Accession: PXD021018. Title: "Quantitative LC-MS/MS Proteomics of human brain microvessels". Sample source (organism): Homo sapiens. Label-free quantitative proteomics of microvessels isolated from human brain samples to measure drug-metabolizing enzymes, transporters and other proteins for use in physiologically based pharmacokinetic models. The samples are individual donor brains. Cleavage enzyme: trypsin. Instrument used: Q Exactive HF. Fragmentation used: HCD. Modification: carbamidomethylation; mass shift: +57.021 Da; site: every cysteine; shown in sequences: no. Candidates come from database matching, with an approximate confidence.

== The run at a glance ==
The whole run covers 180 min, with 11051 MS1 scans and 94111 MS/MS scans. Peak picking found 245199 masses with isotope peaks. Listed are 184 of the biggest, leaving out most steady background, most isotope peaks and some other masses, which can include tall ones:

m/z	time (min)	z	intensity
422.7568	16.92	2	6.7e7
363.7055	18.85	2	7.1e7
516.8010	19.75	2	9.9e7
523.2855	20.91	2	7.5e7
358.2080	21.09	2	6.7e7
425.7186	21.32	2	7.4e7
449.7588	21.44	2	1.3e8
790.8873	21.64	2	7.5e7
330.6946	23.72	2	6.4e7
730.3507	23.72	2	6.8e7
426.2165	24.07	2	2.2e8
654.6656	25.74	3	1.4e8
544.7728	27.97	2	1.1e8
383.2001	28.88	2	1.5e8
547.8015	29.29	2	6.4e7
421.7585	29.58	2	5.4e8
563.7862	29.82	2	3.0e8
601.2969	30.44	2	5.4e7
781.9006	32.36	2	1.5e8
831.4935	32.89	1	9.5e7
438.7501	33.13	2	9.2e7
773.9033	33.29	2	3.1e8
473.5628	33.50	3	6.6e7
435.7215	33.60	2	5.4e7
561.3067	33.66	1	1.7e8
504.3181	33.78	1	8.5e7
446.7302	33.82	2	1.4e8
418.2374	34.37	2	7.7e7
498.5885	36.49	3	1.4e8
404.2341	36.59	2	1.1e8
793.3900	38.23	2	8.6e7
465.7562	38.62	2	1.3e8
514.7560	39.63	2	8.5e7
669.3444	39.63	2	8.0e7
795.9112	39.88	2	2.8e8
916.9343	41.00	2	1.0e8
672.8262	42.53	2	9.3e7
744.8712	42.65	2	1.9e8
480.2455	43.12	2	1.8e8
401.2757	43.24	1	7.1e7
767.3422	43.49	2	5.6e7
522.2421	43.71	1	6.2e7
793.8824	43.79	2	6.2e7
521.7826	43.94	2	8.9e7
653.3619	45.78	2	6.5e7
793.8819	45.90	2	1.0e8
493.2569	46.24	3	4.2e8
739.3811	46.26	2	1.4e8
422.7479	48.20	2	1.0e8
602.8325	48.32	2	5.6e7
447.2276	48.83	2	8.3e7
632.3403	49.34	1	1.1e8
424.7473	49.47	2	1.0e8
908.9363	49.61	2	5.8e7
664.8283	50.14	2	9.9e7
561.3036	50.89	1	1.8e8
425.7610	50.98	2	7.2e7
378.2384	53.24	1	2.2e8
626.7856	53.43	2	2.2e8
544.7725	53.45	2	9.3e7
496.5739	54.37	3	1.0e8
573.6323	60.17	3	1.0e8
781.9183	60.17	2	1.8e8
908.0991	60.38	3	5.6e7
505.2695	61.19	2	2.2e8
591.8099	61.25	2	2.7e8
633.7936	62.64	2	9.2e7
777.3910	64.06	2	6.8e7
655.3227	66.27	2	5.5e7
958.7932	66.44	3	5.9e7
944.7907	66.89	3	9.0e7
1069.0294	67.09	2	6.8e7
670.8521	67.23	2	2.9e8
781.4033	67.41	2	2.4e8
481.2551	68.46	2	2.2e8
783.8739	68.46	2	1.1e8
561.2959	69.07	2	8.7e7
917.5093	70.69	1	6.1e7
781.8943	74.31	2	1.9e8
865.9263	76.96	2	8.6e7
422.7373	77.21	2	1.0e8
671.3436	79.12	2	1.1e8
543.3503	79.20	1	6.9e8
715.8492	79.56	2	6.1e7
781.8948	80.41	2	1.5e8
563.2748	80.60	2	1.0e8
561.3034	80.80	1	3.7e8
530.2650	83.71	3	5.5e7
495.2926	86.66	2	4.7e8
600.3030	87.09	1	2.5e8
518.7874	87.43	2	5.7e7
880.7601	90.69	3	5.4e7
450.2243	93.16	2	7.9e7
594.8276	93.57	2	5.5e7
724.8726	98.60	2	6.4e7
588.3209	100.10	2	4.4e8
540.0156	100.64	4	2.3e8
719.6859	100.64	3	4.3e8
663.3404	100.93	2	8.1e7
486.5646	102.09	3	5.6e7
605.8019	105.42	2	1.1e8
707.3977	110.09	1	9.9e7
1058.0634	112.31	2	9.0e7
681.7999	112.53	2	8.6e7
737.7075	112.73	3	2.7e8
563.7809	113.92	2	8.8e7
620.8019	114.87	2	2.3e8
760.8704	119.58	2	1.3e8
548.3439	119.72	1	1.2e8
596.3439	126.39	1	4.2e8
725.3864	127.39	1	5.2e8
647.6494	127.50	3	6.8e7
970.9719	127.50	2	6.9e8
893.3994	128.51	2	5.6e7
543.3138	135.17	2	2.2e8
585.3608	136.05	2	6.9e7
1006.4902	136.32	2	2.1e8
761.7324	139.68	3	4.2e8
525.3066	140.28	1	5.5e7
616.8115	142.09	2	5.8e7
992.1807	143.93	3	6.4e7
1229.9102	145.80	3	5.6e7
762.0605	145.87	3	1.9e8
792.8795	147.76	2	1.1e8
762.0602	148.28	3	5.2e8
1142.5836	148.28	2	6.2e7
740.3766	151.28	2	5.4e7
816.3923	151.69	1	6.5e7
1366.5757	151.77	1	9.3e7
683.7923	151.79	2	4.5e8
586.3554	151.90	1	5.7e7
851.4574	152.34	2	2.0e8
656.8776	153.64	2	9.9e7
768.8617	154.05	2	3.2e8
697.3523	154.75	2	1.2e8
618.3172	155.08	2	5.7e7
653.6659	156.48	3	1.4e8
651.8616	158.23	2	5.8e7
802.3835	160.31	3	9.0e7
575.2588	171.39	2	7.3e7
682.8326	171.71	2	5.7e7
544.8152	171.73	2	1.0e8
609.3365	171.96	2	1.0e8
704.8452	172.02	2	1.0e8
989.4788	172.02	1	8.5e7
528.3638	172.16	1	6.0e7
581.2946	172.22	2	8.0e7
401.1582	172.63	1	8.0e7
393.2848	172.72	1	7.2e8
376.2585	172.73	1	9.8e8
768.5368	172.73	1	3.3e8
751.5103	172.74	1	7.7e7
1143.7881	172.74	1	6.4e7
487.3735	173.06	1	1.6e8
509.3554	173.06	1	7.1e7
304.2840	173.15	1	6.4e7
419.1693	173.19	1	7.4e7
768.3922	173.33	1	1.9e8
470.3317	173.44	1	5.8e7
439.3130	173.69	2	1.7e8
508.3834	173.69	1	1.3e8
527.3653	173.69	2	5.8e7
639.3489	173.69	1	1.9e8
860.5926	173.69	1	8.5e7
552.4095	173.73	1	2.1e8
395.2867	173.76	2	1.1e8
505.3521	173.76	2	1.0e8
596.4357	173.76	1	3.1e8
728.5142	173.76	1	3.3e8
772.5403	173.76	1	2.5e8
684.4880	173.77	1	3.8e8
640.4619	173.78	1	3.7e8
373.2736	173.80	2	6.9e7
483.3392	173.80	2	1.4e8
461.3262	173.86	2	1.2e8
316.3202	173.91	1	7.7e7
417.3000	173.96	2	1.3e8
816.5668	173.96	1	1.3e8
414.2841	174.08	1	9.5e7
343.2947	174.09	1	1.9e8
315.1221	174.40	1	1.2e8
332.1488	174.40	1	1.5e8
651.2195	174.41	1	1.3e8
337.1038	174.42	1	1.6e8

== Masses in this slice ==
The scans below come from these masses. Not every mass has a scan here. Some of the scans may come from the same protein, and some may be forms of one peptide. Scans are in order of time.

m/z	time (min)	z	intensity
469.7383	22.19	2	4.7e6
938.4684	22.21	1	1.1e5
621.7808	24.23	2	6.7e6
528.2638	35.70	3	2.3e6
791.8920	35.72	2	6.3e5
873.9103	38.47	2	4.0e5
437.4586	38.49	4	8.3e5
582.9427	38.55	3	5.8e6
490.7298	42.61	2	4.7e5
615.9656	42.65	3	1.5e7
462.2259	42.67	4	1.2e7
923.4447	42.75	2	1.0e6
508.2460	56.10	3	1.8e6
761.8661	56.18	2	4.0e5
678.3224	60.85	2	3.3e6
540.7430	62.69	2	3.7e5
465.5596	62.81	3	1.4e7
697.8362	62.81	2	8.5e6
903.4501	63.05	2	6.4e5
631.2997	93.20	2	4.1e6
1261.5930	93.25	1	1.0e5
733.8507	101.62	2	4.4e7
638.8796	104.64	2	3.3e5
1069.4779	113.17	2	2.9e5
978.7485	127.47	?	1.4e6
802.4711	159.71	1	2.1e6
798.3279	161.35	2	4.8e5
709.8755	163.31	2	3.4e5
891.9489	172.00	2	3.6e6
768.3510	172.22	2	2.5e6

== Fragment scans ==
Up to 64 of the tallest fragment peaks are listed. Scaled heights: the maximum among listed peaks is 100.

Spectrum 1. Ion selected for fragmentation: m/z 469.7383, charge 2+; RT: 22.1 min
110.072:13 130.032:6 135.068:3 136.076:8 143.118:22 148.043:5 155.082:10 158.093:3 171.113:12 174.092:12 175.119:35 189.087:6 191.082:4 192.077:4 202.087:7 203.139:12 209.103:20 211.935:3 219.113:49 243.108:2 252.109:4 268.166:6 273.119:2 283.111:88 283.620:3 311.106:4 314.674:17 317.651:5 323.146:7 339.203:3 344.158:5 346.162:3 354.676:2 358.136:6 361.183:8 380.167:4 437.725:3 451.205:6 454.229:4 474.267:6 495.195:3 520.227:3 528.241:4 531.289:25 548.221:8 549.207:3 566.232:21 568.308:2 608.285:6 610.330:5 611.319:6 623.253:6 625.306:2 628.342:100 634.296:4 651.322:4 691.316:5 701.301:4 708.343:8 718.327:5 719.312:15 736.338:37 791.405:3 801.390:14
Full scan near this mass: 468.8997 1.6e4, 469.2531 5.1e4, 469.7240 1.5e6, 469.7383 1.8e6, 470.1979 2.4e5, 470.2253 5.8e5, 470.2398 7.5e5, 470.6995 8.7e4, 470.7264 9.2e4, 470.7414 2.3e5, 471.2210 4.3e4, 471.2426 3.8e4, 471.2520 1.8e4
Candidate sequences:
1. AHNQDLGLA [0.98]
Protein: Collagen alpha-2(IV) chain (COL4A2, P08572) (or a close relative)
Explained peaks:
110.07	imm. H
203.14	y2+
209.10	b2+
283.62	b5++
323.15	b3+
358.14	internal NQD
380.17	internal HNQ
451.21	b4+
495.20	internal HNQD
548.22	b5-H2O+
549.21	b5-NH3+
566.23	b5+
708.34	a7+
718.33	b7-H2O+
719.31	b7-NH3+
736.34	b7+

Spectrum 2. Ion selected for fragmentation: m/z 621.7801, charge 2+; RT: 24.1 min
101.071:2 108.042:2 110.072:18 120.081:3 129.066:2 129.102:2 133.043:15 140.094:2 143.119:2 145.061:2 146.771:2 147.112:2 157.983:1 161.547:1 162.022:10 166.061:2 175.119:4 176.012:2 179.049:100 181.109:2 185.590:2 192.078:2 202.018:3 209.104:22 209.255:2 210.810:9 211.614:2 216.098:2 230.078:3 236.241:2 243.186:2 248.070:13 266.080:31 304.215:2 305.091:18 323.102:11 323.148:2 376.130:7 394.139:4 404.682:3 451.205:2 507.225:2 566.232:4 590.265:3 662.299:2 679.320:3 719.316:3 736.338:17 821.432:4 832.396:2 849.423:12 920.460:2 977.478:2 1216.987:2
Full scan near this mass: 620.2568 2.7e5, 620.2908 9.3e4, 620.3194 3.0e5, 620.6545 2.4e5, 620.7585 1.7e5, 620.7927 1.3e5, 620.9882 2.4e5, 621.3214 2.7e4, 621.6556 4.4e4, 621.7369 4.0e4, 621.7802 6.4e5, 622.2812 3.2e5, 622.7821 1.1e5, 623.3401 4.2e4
Compared with scan 1, this peptide measures about 304.08 Da heavier. Recurring here: that scan's b2+, b3+, b4+, b5+ and b7+. Shifted by that mass: scan 1's y2+ to 507.23 (y5+ here).
Candidate sequences:
1. AHNQDLGLAGSC [0.99]
Protein: Collagen alpha-2(IV) chain (COL4A2, P08572) (or a close relative)
Explained peaks:
101.07	imm. Q
110.07	imm. H
129.07	internal AG
133.04	imm. C(cam)
145.06	internal GS
179.05	y1+
181.11	a2+
209.10	b2+
216.10	internal AGS
248.07	y2-H2O+
266.08	y2+
305.09	y3-H2O+
323.10	y3+
323.15	b3+
376.13	y4-H2O+
394.14	y4+
451.21	b4+
507.23	y5+
566.23	b5+
679.32	b6+
719.32	b7-NH3+
736.34	b7+
821.43	a8+
832.40	b8-NH3+
849.42	b8+
920.46	b9+
977.48	b10+

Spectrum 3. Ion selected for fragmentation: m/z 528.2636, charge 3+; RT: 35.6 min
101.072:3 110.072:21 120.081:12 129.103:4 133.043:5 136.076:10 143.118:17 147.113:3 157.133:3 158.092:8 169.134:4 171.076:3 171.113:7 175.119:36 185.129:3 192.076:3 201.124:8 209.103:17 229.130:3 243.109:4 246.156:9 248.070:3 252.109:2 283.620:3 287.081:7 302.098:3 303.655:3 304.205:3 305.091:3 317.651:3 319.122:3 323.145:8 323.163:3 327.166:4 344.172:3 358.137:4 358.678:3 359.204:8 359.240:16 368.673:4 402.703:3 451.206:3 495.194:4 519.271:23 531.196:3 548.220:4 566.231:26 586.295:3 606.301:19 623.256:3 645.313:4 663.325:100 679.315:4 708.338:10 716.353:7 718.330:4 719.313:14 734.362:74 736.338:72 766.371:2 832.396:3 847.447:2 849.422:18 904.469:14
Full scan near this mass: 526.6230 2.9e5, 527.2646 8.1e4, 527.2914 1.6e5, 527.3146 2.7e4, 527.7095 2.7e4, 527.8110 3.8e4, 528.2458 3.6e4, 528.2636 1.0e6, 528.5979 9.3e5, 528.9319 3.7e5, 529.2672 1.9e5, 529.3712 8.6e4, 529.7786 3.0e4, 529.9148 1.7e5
Compared with scan 2, the neutral mass is about 340.22 Da heavier. Recurring here: that scan's b2+, b3+, b4+, b5+, b6+, b7+ and b8+. Shifted by that mass: that scan's y1+ to 519.27 (y4+ here), y2+ to 606.30 (y5+ here), y3+ to 663.33 (y6+ here), y4+ to 734.36 (y7+ here), y5+ to 847.45 (y8+ here).
Candidate sequences:
1. AHNQDLGLAGSCLAR [0.99]
Protein: Collagen alpha-2(IV) chain (COL4A2, P08572)
Explained peaks:
101.07	imm. Q
110.07	imm. H
133.04	imm. C(cam)
143.12	internal LG-CO
157.13	internal LA-CO
158.09	y1-NH3+
171.11	internal LG
175.12	y1+
185.13	internal LA
209.10	b2+
229.13	y2-NH3+
243.11	internal NQ
246.16	y2+
248.07	internal SC
252.11	internal HN
283.62	b5++
287.08	internal GSC-H2O
303.66	y5++
305.09	internal GSC
323.15	b3+
323.16	y6-H2O++
358.14	internal NQD
358.68	y7-H2O++
359.24	y3+
368.67	b7++
451.21	b4+
495.19	internal HNQD
519.27	y4+
548.22	b5-H2O+
566.23	b5+
606.30	y5+
645.31	y6-H2O+
663.33	y6+
679.32	b6+
708.34	a7+
716.35	y7-H2O+
718.33	b7-H2O+
719.31	b7-NH3+
734.36	y7+
736.34	b7+
832.40	b8-NH3+
847.45	y8+
849.42	b8+
904.47	y9+

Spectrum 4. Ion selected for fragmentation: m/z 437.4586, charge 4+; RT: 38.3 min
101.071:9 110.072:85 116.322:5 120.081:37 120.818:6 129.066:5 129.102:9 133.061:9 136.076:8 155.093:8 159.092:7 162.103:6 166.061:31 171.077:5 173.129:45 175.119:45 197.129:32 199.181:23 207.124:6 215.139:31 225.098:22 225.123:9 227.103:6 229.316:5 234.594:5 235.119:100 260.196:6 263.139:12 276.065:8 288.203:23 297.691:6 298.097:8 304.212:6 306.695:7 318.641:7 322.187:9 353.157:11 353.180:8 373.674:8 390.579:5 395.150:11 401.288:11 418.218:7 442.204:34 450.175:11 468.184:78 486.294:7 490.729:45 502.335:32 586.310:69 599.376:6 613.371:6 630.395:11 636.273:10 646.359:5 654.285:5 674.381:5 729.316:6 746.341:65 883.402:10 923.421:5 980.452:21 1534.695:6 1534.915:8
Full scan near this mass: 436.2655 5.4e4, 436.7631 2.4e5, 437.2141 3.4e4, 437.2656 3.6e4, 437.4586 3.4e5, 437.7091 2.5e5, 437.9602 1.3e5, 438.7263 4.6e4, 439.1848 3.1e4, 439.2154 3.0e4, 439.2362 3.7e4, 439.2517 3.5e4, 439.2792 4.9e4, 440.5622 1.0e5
Candidate sequences:
1. HSQDVSIPHCPAGWR [0.99]
Protein: Collagen alpha-2(IV) chain (COL4A2, P08572)
Explained peaks:
101.07	imm. Q
110.07	imm. H
129.07	internal AG
159.09	imm. W
175.12	y1+
207.12	internal PH-CO
225.10	b2+
234.59	b4++
235.12	internal PH
298.10	internal HC
318.64	b6-H2O++
353.16	b3+
373.67	y6++
395.15	internal PHC
418.22	y3+
442.20	y7++
450.18	b4-H2O+
468.18	b4+
490.73	y8++
586.31	y5+
636.27	b6-H2O+
654.29	b6+
729.32	y6-NH3+
746.34	y6+
883.40	y7+
980.45	y8+

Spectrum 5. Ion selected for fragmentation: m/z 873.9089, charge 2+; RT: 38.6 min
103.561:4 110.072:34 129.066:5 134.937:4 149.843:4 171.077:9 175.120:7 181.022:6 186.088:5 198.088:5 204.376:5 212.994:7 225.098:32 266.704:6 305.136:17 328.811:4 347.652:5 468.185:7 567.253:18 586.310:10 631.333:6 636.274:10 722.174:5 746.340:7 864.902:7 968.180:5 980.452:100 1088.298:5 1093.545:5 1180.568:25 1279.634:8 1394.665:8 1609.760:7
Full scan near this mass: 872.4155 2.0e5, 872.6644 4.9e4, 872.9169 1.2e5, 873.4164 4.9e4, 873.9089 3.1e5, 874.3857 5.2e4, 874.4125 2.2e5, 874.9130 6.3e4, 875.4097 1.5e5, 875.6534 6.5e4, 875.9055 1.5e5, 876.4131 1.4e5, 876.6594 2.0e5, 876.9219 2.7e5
The same neutral mass as scan 4, at another charge and at about the same time. Shared peaks include that scan's b2+, b4+, y1+, y5+, y6+ and y8+.
Candidate sequences:
1. HSQDVSIPHCPAGWR [0.99]
Protein: Collagen alpha-2(IV) chain (COL4A2, P08572)
Explained peaks:
110.07	imm. H
129.07	internal AG
175.12	y1+
225.10	b2+
468.19	b4+
567.25	b5+
586.31	y5+
636.27	b6-H2O+
746.34	y6+
864.90	p-H2O++
980.45	y8+
1093.55	y9+
1180.57	y10+
1279.63	y11+
1394.67	y12+
1609.76	y14+

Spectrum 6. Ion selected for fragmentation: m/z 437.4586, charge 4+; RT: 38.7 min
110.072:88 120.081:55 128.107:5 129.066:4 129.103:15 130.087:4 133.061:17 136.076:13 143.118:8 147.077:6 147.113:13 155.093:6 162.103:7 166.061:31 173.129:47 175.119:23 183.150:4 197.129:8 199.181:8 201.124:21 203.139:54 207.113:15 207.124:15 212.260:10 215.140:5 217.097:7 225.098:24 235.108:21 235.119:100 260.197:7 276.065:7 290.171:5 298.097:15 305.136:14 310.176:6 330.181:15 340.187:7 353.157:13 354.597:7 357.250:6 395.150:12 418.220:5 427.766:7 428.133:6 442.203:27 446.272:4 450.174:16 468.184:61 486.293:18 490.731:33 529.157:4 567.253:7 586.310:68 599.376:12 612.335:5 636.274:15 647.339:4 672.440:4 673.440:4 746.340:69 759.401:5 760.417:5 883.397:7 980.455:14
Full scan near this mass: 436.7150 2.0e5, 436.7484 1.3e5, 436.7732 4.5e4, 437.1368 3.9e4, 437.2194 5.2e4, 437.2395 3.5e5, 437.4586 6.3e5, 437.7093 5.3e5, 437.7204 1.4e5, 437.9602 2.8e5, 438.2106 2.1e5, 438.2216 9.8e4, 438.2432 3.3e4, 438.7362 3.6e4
Same precursor as scan 4 and at about the same time. Recurring here: that scan's y1+, y3+, y5+, y6+, y7+, y7++, y8+ and y8++.
Candidate sequences:
1. HSQDVSIPHCPAGWR [0.99]
Protein: Collagen alpha-2(IV) chain (COL4A2, P08572)
Explained peaks:
110.07	imm. H
129.07	internal AG
173.13	internal SI-CO
175.12	y1+
201.12	internal SI
207.12	internal PH-CO
225.10	b2+
235.12	internal PH
298.10	internal HC
353.16	b3+
395.15	internal PHC
418.22	y3+
442.20	y7++
450.17	b4-H2O+
468.18	b4+
490.73	y8++
567.25	b5+
586.31	y5+
636.27	b6-H2O+
746.34	y6+
883.40	y7+
980.46	y8+

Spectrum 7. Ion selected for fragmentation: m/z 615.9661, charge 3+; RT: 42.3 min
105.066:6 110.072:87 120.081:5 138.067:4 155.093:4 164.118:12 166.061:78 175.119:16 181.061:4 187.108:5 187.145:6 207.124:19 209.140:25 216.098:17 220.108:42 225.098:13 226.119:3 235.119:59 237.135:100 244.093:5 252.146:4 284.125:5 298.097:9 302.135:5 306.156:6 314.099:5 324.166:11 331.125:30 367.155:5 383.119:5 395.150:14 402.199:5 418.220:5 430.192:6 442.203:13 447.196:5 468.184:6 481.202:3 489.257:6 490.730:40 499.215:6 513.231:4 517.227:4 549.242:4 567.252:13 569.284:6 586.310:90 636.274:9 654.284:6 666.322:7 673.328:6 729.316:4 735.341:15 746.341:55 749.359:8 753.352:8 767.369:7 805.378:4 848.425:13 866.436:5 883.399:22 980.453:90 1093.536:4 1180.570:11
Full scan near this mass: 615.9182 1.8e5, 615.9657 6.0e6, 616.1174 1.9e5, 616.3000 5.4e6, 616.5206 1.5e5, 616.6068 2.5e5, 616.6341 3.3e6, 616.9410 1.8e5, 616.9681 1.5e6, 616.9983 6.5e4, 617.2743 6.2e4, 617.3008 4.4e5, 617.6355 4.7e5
Relative to scan 4, this peptide measures about 99.07 Da heavier. Shared peaks include scan 4's y1+, y3+, y5+, y6+, y7+, y7++, y8+ and y8++. Shifted by that mass: scan 4's b2+ to 324.17 (b3+ here), b4+ to 567.25 (b5+ here), b6+ to 753.35 (b7+ here).
Candidate sequences:
1. VHSQDVSIPHCPAGWR [0.99]
Protein: Collagen alpha-2(IV) chain (COL4A2, P08572)
Explained peaks:
110.07	imm. H
175.12	y1+
187.11	internal VS
207.12	internal PH-CO
209.14	a2+
216.10	internal SQ
225.10	internal HS
226.12	internal PAG
235.12	internal PH
237.14	b2+
244.09	internal QD
284.13	internal DVS-H2O
298.10	internal HC
302.14	internal DVS
306.16	b3-H2O+
324.17	b3+
331.13	internal SQD
395.15	internal PHC
418.22	y3+
430.19	internal SQDV
442.20	y7++
468.18	internal HSQD
489.26	y4+
490.73	y8++
549.24	b5-H2O+
567.25	b5+
569.28	y5-NH3+
586.31	y5+
666.32	b6+
729.32	y6-NH3+
735.34	b7-H2O+
746.34	y6+
753.35	b7+
805.38	y14++
848.43	b8-H2O+
866.44	b8+
883.40	y7+
980.45	y8+
1093.54	y9+
1180.57	y10+

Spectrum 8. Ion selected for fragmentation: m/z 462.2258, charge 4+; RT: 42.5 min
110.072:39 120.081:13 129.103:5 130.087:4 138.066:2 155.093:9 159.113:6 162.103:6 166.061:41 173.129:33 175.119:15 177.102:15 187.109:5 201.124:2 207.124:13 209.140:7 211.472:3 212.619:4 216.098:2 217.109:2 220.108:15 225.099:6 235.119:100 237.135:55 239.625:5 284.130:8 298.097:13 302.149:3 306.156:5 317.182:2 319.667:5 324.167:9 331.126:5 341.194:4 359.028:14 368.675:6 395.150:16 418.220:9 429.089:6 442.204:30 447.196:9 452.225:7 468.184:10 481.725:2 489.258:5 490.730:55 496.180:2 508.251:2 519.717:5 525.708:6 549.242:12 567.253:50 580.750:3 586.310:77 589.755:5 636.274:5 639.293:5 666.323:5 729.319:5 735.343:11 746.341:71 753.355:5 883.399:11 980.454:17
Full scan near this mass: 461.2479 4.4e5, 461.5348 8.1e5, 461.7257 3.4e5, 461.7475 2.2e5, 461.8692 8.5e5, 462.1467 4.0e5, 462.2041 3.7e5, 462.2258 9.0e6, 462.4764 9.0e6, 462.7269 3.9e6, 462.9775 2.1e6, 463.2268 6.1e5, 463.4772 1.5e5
The same neutral mass as scan 7, in a different charge state and at about the same time. The peaks in common include that scan's y3+, y4+, y5+, y6+, y7+, y7++, y8+ and y8++.
Candidate sequences:
1. VHSQDVSIPHCPAGWR [0.99]
Protein: Collagen alpha-2(IV) chain (COL4A2, P08572)
Explained peaks:
110.07	imm. H
159.11	internal VS-CO
173.13	internal SI-CO
175.12	y1+
187.11	internal VS
201.12	internal SI
207.12	internal PH-CO
209.14	a2+
216.10	internal SQ
225.10	internal HS
235.12	internal PH
237.14	b2+
284.13	b5++
298.10	internal HC
306.16	b3-H2O+
324.17	b3+
331.13	internal SQD
395.15	internal PHC
418.22	y3+
442.20	y7++
452.23	b4+
468.18	internal HSQD
489.26	y4+
490.73	y8++
508.25	y13+++
549.24	b5-H2O+
567.25	b5+
586.31	y5+
666.32	b6+
729.32	y6-NH3+
735.34	b7-H2O+
746.34	y6+
753.36	b7+
883.40	y7+
980.45	y8+

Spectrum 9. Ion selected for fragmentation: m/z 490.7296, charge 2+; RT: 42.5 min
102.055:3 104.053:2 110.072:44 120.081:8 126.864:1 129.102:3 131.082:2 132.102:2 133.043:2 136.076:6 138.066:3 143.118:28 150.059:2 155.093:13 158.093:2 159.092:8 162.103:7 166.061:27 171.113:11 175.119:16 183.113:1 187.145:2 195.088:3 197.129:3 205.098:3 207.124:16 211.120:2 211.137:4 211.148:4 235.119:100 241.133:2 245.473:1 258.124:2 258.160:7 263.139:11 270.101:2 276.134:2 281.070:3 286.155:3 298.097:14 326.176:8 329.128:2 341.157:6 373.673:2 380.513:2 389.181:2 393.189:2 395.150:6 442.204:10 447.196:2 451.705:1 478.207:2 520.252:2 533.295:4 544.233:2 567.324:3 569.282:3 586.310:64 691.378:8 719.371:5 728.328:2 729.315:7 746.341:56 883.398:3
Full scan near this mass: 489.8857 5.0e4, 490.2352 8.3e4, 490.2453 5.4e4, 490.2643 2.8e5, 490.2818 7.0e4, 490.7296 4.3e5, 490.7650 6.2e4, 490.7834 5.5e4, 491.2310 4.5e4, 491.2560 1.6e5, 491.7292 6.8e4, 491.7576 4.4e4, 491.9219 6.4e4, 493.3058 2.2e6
Against scan 5, this peptide measures about 766.36 Da lighter. The peaks in common include that scan's y1+, y5+ and y6+.
Candidate sequences:
1. PHCPAGWR [0.95]
Protein: Collagen alpha-2(IV) chain (COL4A2, P08572)
Explained peaks:
110.07	imm. H
133.04	imm. C(cam)
158.09	y1-NH3+
159.09	imm. W
175.12	y1+
207.12	a2+
235.12	b2+
270.10	internal HC-CO
298.10	internal HC
329.13	internal CPA
373.67	y6++
395.15	b3+
442.20	y7++
569.28	y5-NH3+
586.31	y5+
729.32	y6-NH3+
746.34	y6+
883.40	y7+

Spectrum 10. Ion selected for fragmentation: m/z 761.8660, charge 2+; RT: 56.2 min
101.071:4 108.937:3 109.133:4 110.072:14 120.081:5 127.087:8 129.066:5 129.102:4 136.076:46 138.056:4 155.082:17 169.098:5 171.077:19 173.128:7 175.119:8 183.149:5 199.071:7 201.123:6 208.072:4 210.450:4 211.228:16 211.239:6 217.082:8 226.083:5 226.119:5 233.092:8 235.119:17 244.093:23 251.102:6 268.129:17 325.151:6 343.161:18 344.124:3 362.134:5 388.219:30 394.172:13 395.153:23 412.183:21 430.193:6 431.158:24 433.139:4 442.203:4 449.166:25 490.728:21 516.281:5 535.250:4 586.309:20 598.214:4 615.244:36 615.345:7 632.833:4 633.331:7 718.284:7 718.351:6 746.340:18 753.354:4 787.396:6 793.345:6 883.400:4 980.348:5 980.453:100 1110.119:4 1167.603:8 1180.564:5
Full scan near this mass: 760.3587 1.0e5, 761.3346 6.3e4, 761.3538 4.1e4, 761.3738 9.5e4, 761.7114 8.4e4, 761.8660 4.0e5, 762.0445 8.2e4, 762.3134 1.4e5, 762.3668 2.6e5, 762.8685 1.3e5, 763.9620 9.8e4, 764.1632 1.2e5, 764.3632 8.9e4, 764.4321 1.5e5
Against scan 5, this peptide measures about 224.09 Da lighter. The peaks in common include scan 5's y1+, y5+, y6+, y8+ and y10+. Shifted by that mass: that scan's b4+ to 244.09 (b2+ here), b5+ to 343.16 (b3+ here).
Candidate sequences:
1. QDVSIPHCPAGWR [0.99]
Protein: Collagen alpha-2(IV) chain (COL4A2, P08572)
Explained peaks:
101.07	a1+
110.07	imm. H
175.12	y1+
226.08	b2-H2O+
226.12	internal PAG
244.09	b2+
325.15	b3-H2O+
343.16	b3+
412.18	b4-H2O+
430.19	b4+
442.20	y7++
490.73	y8++
586.31	y5+
746.34	y6+
753.35	p-NH3++
883.40	y7+
980.45	y8+
1180.56	y10+

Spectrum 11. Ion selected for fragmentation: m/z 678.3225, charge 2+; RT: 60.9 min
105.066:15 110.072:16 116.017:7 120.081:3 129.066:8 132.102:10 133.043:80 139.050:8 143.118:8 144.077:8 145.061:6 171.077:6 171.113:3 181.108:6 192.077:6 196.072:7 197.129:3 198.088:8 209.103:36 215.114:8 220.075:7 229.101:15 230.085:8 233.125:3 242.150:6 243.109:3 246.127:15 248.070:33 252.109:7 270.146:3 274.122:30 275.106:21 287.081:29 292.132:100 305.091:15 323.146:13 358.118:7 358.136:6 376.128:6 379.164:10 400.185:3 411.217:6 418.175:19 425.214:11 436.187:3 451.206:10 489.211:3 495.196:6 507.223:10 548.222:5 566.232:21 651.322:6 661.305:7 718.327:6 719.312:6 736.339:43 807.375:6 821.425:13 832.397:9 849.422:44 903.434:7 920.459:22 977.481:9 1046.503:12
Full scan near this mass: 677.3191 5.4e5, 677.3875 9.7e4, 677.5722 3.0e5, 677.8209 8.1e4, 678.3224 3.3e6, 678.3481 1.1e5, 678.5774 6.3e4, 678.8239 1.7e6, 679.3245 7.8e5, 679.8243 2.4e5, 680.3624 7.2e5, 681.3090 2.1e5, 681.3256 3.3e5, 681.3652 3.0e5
Against scan 2, the neutral mass is about 113.08 Da heavier. Recurring here: scan 2's b2+, b3+, b4+, b5+, b7+, b8+, b9+ and b10+. Moved by the same mass: that scan's y1+ to 292.13 (y2+ here), y2+ to 379.16 (y3+ here), y3+ to 436.19 (y4+ here), y4+ to 507.22 (y5+ here).
Candidate sequences:
1. AHNQDLGLAGSCL [0.99]
Protein: Collagen alpha-2(IV) chain (COL4A2, P08572) (or a close relative)
Explained peaks:
110.07	imm. H
129.07	internal AG
132.10	y1+
133.04	imm. C(cam)
143.12	internal LG-CO
145.06	internal GS
171.11	internal LG
181.11	a2+
209.10	b2+
215.11	internal NQ-CO
220.08	internal SC-CO
242.15	internal GLA
243.11	internal NQ
248.07	internal SC
252.11	internal HN
274.12	y2-H2O+
287.08	internal GSC-H2O
292.13	y2+
305.09	internal GSC
323.15	b3+
358.14	internal NQD
376.13	internal AGSC
379.16	y3+
418.18	y4-H2O+
425.21	b8++
436.19	y4+
451.21	b4+
489.21	y5-H2O+
495.20	internal HNQD
507.22	y5+
548.22	b5-H2O+
566.23	b5+
661.31	b6-H2O+
718.33	b7-H2O+
719.31	b7-NH3+
736.34	b7+
821.43	a8+
832.40	b8-NH3+
849.42	b8+
903.43	b9-NH3+
920.46	b9+
977.48	b10+
1046.50	b11-H2O+

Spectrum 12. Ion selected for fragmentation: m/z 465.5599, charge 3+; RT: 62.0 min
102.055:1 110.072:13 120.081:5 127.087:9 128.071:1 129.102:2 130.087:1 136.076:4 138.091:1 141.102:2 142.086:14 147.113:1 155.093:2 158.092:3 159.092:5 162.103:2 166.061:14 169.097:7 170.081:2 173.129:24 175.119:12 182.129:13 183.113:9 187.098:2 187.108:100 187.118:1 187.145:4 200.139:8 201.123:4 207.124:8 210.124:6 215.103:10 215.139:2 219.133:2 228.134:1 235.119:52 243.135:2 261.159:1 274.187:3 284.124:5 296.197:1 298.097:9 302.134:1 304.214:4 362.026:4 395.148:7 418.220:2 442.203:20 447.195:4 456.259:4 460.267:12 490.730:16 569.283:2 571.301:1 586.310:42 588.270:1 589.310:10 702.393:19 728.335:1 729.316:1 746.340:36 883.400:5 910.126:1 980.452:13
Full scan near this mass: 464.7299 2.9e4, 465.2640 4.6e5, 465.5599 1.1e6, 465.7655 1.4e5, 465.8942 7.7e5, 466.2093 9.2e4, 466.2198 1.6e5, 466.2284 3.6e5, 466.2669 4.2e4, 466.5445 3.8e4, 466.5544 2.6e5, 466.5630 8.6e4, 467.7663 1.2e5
Relative to scan 10, this peptide measures about 128.06 Da lighter. The peaks in common include that scan's y1+, y5+, y6+, y7+, y7++, y8+ and y8++. Shifted by that mass: scan 10's b3+ to 215.10 (b2+ here), b4+ to 302.13 (b3+ here).
Candidate sequences:
1. DVSIPHCPAGWR [0.99]
Protein: Collagen alpha-2(IV) chain (COL4A2, P08572)
Explained peaks:
110.07	imm. H
141.10	internal PA-CO
158.09	y1-NH3+
159.09	imm. W
169.10	internal PA
173.13	internal SI-CO
175.12	y1+
183.11	internal SI-H2O
187.11	a2+
201.12	internal SI
207.12	internal PH-CO
215.10	b2+
235.12	internal PH
284.12	b3-H2O+
298.10	internal HC
302.13	b3+
395.15	internal PHC
418.22	y3+
442.20	y7++
490.73	y8++
569.28	y5-NH3+
586.31	y5+
729.32	y6-NH3+
746.34	y6+
883.40	y7+
980.45	y8+

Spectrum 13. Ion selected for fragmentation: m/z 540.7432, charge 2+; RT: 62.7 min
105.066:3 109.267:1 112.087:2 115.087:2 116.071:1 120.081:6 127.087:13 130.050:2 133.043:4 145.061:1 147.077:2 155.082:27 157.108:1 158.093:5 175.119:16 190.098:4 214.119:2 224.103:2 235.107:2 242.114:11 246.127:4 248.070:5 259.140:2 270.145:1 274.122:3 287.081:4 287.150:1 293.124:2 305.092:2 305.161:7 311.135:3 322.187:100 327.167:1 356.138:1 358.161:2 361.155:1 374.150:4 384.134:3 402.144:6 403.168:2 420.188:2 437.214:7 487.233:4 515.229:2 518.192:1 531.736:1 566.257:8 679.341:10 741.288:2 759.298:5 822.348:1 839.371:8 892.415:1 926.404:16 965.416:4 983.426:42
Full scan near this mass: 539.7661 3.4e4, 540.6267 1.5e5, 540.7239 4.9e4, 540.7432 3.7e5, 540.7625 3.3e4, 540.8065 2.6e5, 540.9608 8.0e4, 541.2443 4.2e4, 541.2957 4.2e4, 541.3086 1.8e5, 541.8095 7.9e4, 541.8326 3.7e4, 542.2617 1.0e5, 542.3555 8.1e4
Candidate sequences:
1. PGSCLEDFR [0.99]
Protein: Collagen alpha-2(IV) chain (COL4A2, P08572) (or a close relative)
Explained peaks:
112.09	imm. R-NH3
120.08	imm. F
127.09	a2+
133.04	imm. C(cam)
145.06	internal GS
155.08	b2+
157.11	y1-H2O+
158.09	y1-NH3+
175.12	y1+
214.12	a3+
224.10	b3-H2O+
242.11	b3+
246.13	internal CL-CO
248.07	internal SC
274.12	internal CL
287.08	internal GSC-H2O
305.09	internal GSC
305.16	y2-NH3+
322.19	y2+
358.16	internal LED
361.16	internal SCL
374.15	a4+
384.13	b4-H2O+
402.14	b4+
403.17	internal CLE
420.19	y6++
437.21	y3+
487.23	a5+
515.23	b5+
518.19	internal CLED
531.74	p-H2O++
566.26	y4+
679.34	y5+
741.29	b7-H2O+
759.30	b7+
822.35	y6-NH3+
839.37	y6+
926.40	y7+
965.42	y8-H2O+
983.43	y8+

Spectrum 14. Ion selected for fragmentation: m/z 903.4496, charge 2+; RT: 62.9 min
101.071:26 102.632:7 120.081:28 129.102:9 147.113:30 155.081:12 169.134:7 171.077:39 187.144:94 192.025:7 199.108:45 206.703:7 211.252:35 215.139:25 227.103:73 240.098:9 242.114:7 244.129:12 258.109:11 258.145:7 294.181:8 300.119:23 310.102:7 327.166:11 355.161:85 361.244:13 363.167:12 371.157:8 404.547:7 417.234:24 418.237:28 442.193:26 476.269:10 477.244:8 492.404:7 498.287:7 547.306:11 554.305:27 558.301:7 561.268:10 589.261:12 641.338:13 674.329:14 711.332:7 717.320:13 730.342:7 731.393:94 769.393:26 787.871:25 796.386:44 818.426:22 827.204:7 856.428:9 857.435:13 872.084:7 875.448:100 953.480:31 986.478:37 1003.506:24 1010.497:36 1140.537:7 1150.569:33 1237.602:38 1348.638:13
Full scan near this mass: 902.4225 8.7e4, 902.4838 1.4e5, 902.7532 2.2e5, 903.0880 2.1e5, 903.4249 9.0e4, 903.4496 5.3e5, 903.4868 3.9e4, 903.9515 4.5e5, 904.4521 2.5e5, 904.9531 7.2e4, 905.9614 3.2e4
Candidate sequences:
1. TIPEQSFQGSPSADTLK [0.99]
Protein: Collagen alpha-2(IV) chain (COL4A2, P08572)
Explained peaks:
101.07	imm. Q
120.08	imm. F
129.10	y1-H2O+
147.11	y1+
187.14	a2+
199.11	internal PE-CO
215.14	b2+
227.10	internal PE
240.10	internal EQ-H2O
242.11	internal GSP
258.11	internal EQ
294.18	b3-H2O+
355.16	internal PEQ
361.24	y3+
363.17	internal QSF
371.16	internal PSAD
442.19	internal PEQS
476.27	y4+
547.31	y5+
589.26	internal PEQSF
674.33	y13-H2O++
717.32	internal PEQSFQ
731.39	y7+
787.87	y15-NH3++
796.39	y15++
818.43	y8+
857.44	y9-H2O+
875.45	y9+
986.48	y10-NH3+
1003.51	y10+
1150.57	y11+
1237.60	y12+
1348.64	y13-NH3+

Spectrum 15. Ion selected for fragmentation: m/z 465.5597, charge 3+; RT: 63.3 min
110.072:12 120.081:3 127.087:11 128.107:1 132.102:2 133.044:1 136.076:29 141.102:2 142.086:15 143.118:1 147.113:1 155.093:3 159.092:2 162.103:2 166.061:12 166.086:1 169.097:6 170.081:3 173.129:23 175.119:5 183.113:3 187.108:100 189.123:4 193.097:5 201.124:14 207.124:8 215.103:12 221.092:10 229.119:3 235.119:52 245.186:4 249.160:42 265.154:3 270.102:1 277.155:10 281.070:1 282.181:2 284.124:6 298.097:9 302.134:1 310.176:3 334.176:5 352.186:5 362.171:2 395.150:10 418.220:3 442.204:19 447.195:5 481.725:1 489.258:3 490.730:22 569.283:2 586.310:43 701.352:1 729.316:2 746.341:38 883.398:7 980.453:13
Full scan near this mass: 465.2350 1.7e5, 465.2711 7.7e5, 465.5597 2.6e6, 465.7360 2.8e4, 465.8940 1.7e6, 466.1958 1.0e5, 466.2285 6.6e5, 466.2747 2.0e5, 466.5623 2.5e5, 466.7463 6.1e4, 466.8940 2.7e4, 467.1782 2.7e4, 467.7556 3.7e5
Same precursor as scan 12. Shared peaks include that scan's y1+, y3+, y5+, y6+, y7+, y7++, y8+ and y8++.
Candidate sequences:
1. DVSIPHCPAGWR [0.99]
Protein: Collagen alpha-2(IV) chain (COL4A2, P08572)
Explained peaks:
110.07	imm. H
133.04	imm. C(cam)
141.10	internal PA-CO
159.09	imm. W
169.10	internal PA
173.13	internal SI-CO
175.12	y1+
183.11	internal SI-H2O
187.11	a2+
201.12	internal SI
207.12	internal PH-CO
215.10	b2+
235.12	internal PH
270.10	internal HC-CO
284.12	b3-H2O+
298.10	internal HC
302.13	b3+
395.15	internal PHC
418.22	y3+
442.20	y7++
489.26	y4+
490.73	y8++
569.28	y5-NH3+
586.31	y5+
729.32	y6-NH3+
746.34	y6+
883.40	y7+
980.45	y8+

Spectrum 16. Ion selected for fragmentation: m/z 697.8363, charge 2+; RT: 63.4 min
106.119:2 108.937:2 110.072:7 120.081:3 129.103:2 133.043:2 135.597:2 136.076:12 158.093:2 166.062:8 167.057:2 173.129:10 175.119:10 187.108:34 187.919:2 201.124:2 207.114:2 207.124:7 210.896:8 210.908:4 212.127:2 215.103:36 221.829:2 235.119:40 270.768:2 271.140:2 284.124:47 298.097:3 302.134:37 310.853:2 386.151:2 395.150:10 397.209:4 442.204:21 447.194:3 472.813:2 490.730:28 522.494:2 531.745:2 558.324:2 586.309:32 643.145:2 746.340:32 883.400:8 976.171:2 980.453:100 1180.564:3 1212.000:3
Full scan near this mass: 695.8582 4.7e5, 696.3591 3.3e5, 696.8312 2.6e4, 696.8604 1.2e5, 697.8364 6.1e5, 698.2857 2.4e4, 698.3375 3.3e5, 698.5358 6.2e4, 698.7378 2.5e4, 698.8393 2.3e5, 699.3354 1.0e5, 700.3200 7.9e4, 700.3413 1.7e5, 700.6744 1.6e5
Same neutral mass as scan 12, in a different charge state. Recurring here: that scan's b3+, y1+, y5+, y6+, y7+, y7++, y8+ and y8++.
Candidate sequences:
1. DVSIPHCPAGWR [0.99]
Protein: Collagen alpha-2(IV) chain (COL4A2, P08572)
Explained peaks:
110.07	imm. H
133.04	imm. C(cam)
158.09	y1-NH3+
173.13	internal SI-CO
175.12	y1+
187.11	a2+
201.12	internal SI
207.12	internal PH-CO
215.10	b2+
235.12	internal PH
284.12	b3-H2O+
298.10	internal HC
302.13	b3+
386.15	internal CPAG
395.15	internal PHC
397.21	b4-H2O+
442.20	y7++
490.73	y8++
586.31	y5+
746.34	y6+
883.40	y7+
980.45	y8+
1180.56	y10+

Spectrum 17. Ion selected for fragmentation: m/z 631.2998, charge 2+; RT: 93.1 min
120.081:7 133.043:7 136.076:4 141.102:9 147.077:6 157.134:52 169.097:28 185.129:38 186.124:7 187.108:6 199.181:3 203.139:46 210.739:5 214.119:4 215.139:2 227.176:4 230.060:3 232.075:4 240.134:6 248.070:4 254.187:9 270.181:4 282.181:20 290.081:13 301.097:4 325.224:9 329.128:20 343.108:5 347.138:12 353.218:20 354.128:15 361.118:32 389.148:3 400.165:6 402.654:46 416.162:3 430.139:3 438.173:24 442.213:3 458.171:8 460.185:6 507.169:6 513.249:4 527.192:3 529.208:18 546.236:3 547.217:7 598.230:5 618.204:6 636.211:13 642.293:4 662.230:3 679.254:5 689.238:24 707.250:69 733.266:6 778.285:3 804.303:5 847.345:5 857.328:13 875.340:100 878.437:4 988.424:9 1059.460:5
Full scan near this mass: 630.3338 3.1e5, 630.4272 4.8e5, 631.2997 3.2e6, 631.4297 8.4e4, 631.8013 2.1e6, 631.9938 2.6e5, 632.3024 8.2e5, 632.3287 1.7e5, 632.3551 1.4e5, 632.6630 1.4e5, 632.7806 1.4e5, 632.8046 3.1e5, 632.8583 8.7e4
Candidate sequences:
1. CSVCEAPAIAIA [0.99]
Protein: Collagen alpha-2(IV) chain (COL4A2, P08572)
Explained peaks:
133.04	a1+
141.10	internal AP-CO
169.10	internal AP
185.13	y2-H2O+
187.11	internal SV
203.14	y2+
230.06	b2-H2O+
240.13	internal APA
248.07	b2+
282.18	internal PAI
290.08	internal CE
329.13	b3-H2O+
343.11	internal CEA-H2O
347.14	b3+
353.22	internal APAI
361.12	internal CEA
389.15	internal VCE
458.17	internal CEAP
460.19	internal VCEA
507.17	b4+
618.20	b5-H2O+
636.21	b5+
679.25	a6+
689.24	b6-H2O+
707.25	b6+
804.30	b7+
847.35	a8+
857.33	b8-H2O+
875.34	b8+
988.42	b9+
1059.46	b10+

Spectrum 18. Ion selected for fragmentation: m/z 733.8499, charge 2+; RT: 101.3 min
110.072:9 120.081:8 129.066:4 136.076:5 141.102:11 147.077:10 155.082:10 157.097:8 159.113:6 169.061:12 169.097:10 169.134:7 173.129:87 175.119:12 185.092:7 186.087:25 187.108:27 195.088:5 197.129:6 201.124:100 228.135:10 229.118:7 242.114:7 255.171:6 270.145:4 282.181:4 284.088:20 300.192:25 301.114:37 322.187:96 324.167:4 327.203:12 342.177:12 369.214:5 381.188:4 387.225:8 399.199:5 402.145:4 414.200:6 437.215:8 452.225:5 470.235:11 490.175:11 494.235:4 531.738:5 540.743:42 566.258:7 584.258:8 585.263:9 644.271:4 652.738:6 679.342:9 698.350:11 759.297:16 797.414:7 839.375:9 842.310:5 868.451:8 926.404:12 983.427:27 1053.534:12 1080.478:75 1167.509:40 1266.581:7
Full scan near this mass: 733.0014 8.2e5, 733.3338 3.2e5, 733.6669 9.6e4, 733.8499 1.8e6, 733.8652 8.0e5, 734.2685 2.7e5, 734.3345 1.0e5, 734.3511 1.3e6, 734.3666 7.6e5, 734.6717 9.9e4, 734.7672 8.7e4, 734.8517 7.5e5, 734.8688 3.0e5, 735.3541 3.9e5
Compared with scan 13, the neutral mass is about 386.21 Da heavier. The peaks in common include scan 13's y1+, y2+, y3+, y4+, y5+, y6+, y7+ and y8+.
Candidate sequences:
1. SLVSPGSCLEDFR [0.99]
Protein: Collagen alpha-2(IV) chain (COL4A2, P08572) (or a close relative)
Explained peaks:
120.08	imm. F
155.08	internal PG
157.10	internal SP-CO
159.11	internal VS-CO
169.10	internal VS-H2O
173.13	a2+
175.12	y1+
185.09	internal SP
187.11	internal VS
201.12	b2+
242.11	internal SPG
282.18	b3-H2O+
300.19	b3+
322.19	y2+
369.21	b4-H2O+
387.23	b4+
402.15	internal PGSC
437.22	y3+
531.74	y9-H2O++
540.74	y9++
566.26	y4+
584.26	y10++
644.27	internal PGSCLE
679.34	y5+
839.38	y6+
926.40	y7+
983.43	y8+
1080.48	y9+
1167.51	y10+
1266.58	y11+

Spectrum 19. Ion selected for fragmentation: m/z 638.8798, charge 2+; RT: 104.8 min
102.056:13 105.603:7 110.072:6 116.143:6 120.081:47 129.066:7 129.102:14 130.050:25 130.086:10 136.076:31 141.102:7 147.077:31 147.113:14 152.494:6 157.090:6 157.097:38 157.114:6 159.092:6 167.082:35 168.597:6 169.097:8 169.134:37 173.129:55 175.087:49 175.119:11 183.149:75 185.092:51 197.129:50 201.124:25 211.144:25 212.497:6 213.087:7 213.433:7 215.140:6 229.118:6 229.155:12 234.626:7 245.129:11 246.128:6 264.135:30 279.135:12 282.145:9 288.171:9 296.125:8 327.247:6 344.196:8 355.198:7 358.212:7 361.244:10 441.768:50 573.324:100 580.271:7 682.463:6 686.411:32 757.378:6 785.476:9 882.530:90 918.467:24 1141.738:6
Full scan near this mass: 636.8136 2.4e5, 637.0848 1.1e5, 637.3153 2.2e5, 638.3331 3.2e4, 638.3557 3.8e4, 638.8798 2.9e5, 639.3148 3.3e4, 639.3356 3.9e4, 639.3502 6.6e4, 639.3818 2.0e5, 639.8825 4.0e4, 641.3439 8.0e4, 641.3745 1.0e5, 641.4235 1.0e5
Candidate sequences:
1. PSPLPVIPDTIK [0.99]
Protein: E3 ubiquitin-protein ligase HUWE1 (HUWE1, Q7Z6Z7)
Explained peaks:
129.10	y1-H2O+
130.09	y1-NH3+
147.11	y1+
157.10	a2+
167.08	b2-H2O+
185.09	b2+
264.14	b3-H2O+
282.15	b3+
361.24	y3+
441.77	y8++
573.32	y5+
686.41	y6+
785.48	y7+
882.53	y8+

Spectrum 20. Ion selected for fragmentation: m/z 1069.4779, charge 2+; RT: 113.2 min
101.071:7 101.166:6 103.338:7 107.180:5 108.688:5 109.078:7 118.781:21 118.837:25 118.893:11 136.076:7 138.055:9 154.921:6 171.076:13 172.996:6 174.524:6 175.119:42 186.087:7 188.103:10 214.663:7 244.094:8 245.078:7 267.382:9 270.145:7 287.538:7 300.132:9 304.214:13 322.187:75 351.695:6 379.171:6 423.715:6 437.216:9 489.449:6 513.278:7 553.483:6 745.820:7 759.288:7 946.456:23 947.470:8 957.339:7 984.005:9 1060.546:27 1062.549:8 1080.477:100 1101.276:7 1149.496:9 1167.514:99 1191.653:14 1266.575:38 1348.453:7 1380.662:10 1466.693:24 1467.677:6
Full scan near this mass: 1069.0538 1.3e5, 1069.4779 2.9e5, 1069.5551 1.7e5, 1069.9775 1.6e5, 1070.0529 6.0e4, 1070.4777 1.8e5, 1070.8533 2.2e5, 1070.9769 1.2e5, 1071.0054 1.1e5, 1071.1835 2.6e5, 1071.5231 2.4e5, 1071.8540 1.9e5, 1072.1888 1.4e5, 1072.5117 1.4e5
Relative to scan 18, the neutral mass is about 671.26 Da heavier. The peaks in common include that scan's y1+, y2+, y3+, y9+, y10+ and y11+.
Candidate sequences:
1. AGDEGGGQSLVSPGSCLEDFR [0.90]
Protein: Collagen alpha-2(IV) chain (COL4A2, P08572)
Explained peaks:
101.07	a2+
175.12	y1+
186.09	internal GQ
244.09	b3+
245.08	internal DE
300.13	internal GGGQ
322.19	y2+
437.22	y3+
759.29	b9+
1080.48	y9+
1149.50	y10-H2O+
1167.51	y10+
1266.58	y11+
1466.69	y13+

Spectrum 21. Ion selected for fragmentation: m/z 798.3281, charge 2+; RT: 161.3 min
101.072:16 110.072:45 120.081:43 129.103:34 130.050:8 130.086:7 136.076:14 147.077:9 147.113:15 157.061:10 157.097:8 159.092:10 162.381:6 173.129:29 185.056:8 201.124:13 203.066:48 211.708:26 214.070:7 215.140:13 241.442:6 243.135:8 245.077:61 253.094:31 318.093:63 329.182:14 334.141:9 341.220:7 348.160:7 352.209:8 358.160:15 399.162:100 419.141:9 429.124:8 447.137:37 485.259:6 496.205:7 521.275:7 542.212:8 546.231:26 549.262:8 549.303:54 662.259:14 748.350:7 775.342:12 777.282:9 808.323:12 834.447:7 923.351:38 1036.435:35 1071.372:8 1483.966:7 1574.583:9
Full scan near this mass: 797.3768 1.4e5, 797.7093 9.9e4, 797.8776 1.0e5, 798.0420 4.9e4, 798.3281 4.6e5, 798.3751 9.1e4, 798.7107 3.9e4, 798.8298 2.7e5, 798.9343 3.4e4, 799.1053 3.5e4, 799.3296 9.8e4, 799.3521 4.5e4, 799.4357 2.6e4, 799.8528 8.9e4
Candidate sequences:
1. SDDELLDDFFHDQ [0.99]
Protein: E3 ubiquitin-protein ligase HUWE1 (HUWE1, Q7Z6Z7)
Explained peaks:
101.07	imm. Q
110.07	imm. H
120.08	imm. F
130.05	y1-NH3+
147.08	y1+
185.06	b2-H2O+
203.07	b2+
215.14	internal EL-CO
243.14	internal EL
245.08	y2-NH3+
253.09	internal HD
318.09	b3+
358.16	internal DEL
399.16	y3+
419.14	a4+
429.12	b4-H2O+
447.14	b4+
542.21	b5-H2O+
546.23	y4+
808.32	y6+
923.35	y7+
1036.44	y8+

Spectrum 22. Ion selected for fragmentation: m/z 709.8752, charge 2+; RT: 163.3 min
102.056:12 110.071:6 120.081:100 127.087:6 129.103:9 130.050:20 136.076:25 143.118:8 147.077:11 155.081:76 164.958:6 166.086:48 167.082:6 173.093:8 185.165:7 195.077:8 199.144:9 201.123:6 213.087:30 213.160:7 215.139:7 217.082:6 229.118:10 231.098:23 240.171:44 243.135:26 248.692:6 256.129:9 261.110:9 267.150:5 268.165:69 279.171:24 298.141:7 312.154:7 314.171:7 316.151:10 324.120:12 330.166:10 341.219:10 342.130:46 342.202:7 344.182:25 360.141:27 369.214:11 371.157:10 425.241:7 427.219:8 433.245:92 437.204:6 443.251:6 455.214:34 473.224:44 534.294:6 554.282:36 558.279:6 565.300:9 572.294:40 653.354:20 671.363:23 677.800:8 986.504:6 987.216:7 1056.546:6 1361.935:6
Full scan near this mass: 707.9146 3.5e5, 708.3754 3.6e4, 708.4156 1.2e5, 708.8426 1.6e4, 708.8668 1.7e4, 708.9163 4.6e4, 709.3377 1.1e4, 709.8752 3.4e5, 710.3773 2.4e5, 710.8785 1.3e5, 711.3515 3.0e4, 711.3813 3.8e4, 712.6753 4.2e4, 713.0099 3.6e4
Candidate sequences:
1. ETELVVVDTPGIF [0.99]
Protein: GTPase IMAP family member 4 (GIMAP4, Q9NUV9)
Explained peaks:
102.06	a1+
120.08	imm. F
127.09	internal PG-CO
155.08	internal PG
166.09	y1+
185.17	internal LV-CO
199.14	internal VV
213.09	b2-H2O+
213.16	internal LV
215.14	internal EL-CO
217.08	internal DT
231.10	b2+
243.14	internal EL
256.13	internal TPG
268.17	internal PGI
279.17	y2+
298.14	internal VDT-H2O
314.17	internal VVD
316.15	internal VDT
342.13	b3-H2O+
342.20	internal ELV
344.18	internal TEL
360.14	b3+
369.21	internal TPGI
371.16	internal DTPG
433.25	y4+
443.25	internal TELV
455.21	b4-H2O+
473.22	b4+
534.29	y5+
554.28	b5-H2O+
572.29	b5+
653.35	b6-H2O+
671.36	b6+
986.50	b9+

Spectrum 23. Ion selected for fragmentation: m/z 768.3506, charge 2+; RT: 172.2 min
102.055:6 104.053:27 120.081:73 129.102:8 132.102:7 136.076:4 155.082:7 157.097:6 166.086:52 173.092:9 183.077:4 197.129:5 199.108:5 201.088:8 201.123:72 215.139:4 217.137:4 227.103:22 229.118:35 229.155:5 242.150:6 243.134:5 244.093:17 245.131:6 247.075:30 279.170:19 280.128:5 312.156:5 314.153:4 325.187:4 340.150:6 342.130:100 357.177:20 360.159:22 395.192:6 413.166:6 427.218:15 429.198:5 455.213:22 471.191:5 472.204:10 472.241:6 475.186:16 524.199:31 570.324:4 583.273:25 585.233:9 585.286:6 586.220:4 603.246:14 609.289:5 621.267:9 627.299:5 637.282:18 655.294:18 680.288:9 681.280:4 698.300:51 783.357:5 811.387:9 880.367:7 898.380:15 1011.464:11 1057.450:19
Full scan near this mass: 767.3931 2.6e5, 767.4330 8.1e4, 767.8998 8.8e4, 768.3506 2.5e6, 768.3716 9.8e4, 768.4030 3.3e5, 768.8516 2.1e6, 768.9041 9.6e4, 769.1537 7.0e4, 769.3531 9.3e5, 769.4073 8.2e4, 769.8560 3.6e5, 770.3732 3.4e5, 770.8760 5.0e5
Candidate sequences:
1. EAPEDIQDLMDIF [0.99]
Protein: GTPase IMAP family member 4 (GIMAP4, Q9NUV9)
Explained peaks:
102.06	a1+
104.05	imm. M
120.08	imm. F
166.09	y1+
173.09	a2+
183.08	b2-H2O+
201.09	b2+
279.17	y2+
280.13	b3-H2O+
342.13	internal PED
357.18	internal DIQ
360.16	internal DLM
413.17	internal APED
455.21	internal PEDI
472.20	internal DIQD
475.19	internal DLMD
524.20	b5-H2O+
583.27	internal PEDIQ
627.30	a6+
637.28	b6-H2O+
655.29	b6+
698.30	internal PEDIQD
783.36	b7+
880.37	b8-H2O+
898.38	b8+
1011.46	b9+

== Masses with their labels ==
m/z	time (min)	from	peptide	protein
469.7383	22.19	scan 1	AHNQDLGLA	COL4A2 (or a close relative)
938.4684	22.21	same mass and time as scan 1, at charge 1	AHNQDLGLA	COL4A2 (or a close relative)
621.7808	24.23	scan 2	AHNQDLGLAGSC	COL4A2 (or a close relative)
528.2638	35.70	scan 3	AHNQDLGLAGSCLAR	COL4A2
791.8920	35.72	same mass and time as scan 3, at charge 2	AHNQDLGLAGSCLAR	COL4A2
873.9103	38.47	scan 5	HSQDVSIPHCPAGWR	COL4A2
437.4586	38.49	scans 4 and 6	HSQDVSIPHCPAGWR	COL4A2
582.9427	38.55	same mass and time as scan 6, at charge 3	HSQDVSIPHCPAGWR	COL4A2
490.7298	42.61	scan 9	PHCPAGWR	COL4A2
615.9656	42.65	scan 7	VHSQDVSIPHCPAGWR	COL4A2
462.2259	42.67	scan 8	VHSQDVSIPHCPAGWR	COL4A2
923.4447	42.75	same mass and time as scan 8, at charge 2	VHSQDVSIPHCPAGWR	COL4A2
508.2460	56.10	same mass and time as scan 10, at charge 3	QDVSIPHCPAGWR	COL4A2
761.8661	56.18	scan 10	QDVSIPHCPAGWR	COL4A2
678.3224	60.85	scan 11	AHNQDLGLAGSCL	COL4A2 (or a close relative)
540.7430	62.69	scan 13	PGSCLEDFR	COL4A2 (or a close relative)
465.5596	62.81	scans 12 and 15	DVSIPHCPAGWR	COL4A2
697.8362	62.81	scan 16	DVSIPHCPAGWR	COL4A2
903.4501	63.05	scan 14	TIPEQSFQGSPSADTLK	COL4A2
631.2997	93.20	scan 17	CSVCEAPAIAIA	COL4A2
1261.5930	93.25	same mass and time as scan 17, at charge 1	CSVCEAPAIAIA	COL4A2
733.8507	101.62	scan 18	SLVSPGSCLEDFR	COL4A2 (or a close relative)
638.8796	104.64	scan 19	PSPLPVIPDTIK	HUWE1
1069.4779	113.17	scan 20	AGDEGGGQSLVSPGSCLEDFR	COL4A2
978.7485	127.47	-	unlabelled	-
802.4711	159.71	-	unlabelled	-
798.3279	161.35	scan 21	SDDELLDDFFHDQ	HUWE1
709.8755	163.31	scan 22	ETELVVVDTPGIF	GIMAP4
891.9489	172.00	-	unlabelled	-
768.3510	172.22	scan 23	EAPEDIQDLMDIF	GIMAP4

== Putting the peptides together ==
- Scans 1, 2, 3, 4, 5, 6, 7, 8, 9, 10, 11, 12, 13, 14, 15, 16, 17, 18 and 20: 14 peptides of Collagen alpha-2(IV) chain (COL4A2, P08572). These scans cover residues 1526-1540, 1590-1617, 1631-1651 and 1678-1694 of its 1712 residues. 5 of the peptides could also come from a close relative.
- Scans 19 and 21: 2 peptides of E3 ubiquitin-protein ligase HUWE1 (HUWE1, Q7Z6Z7). These scans cover residues 1932-1943 and 2619-2631 of its 4374 residues.
- Scans 22 and 23: 2 peptides of GTPase IMAP family member 4 (GIMAP4, Q9NUV9). These scans cover residues 78-90 and 170-182 of its 329 residues.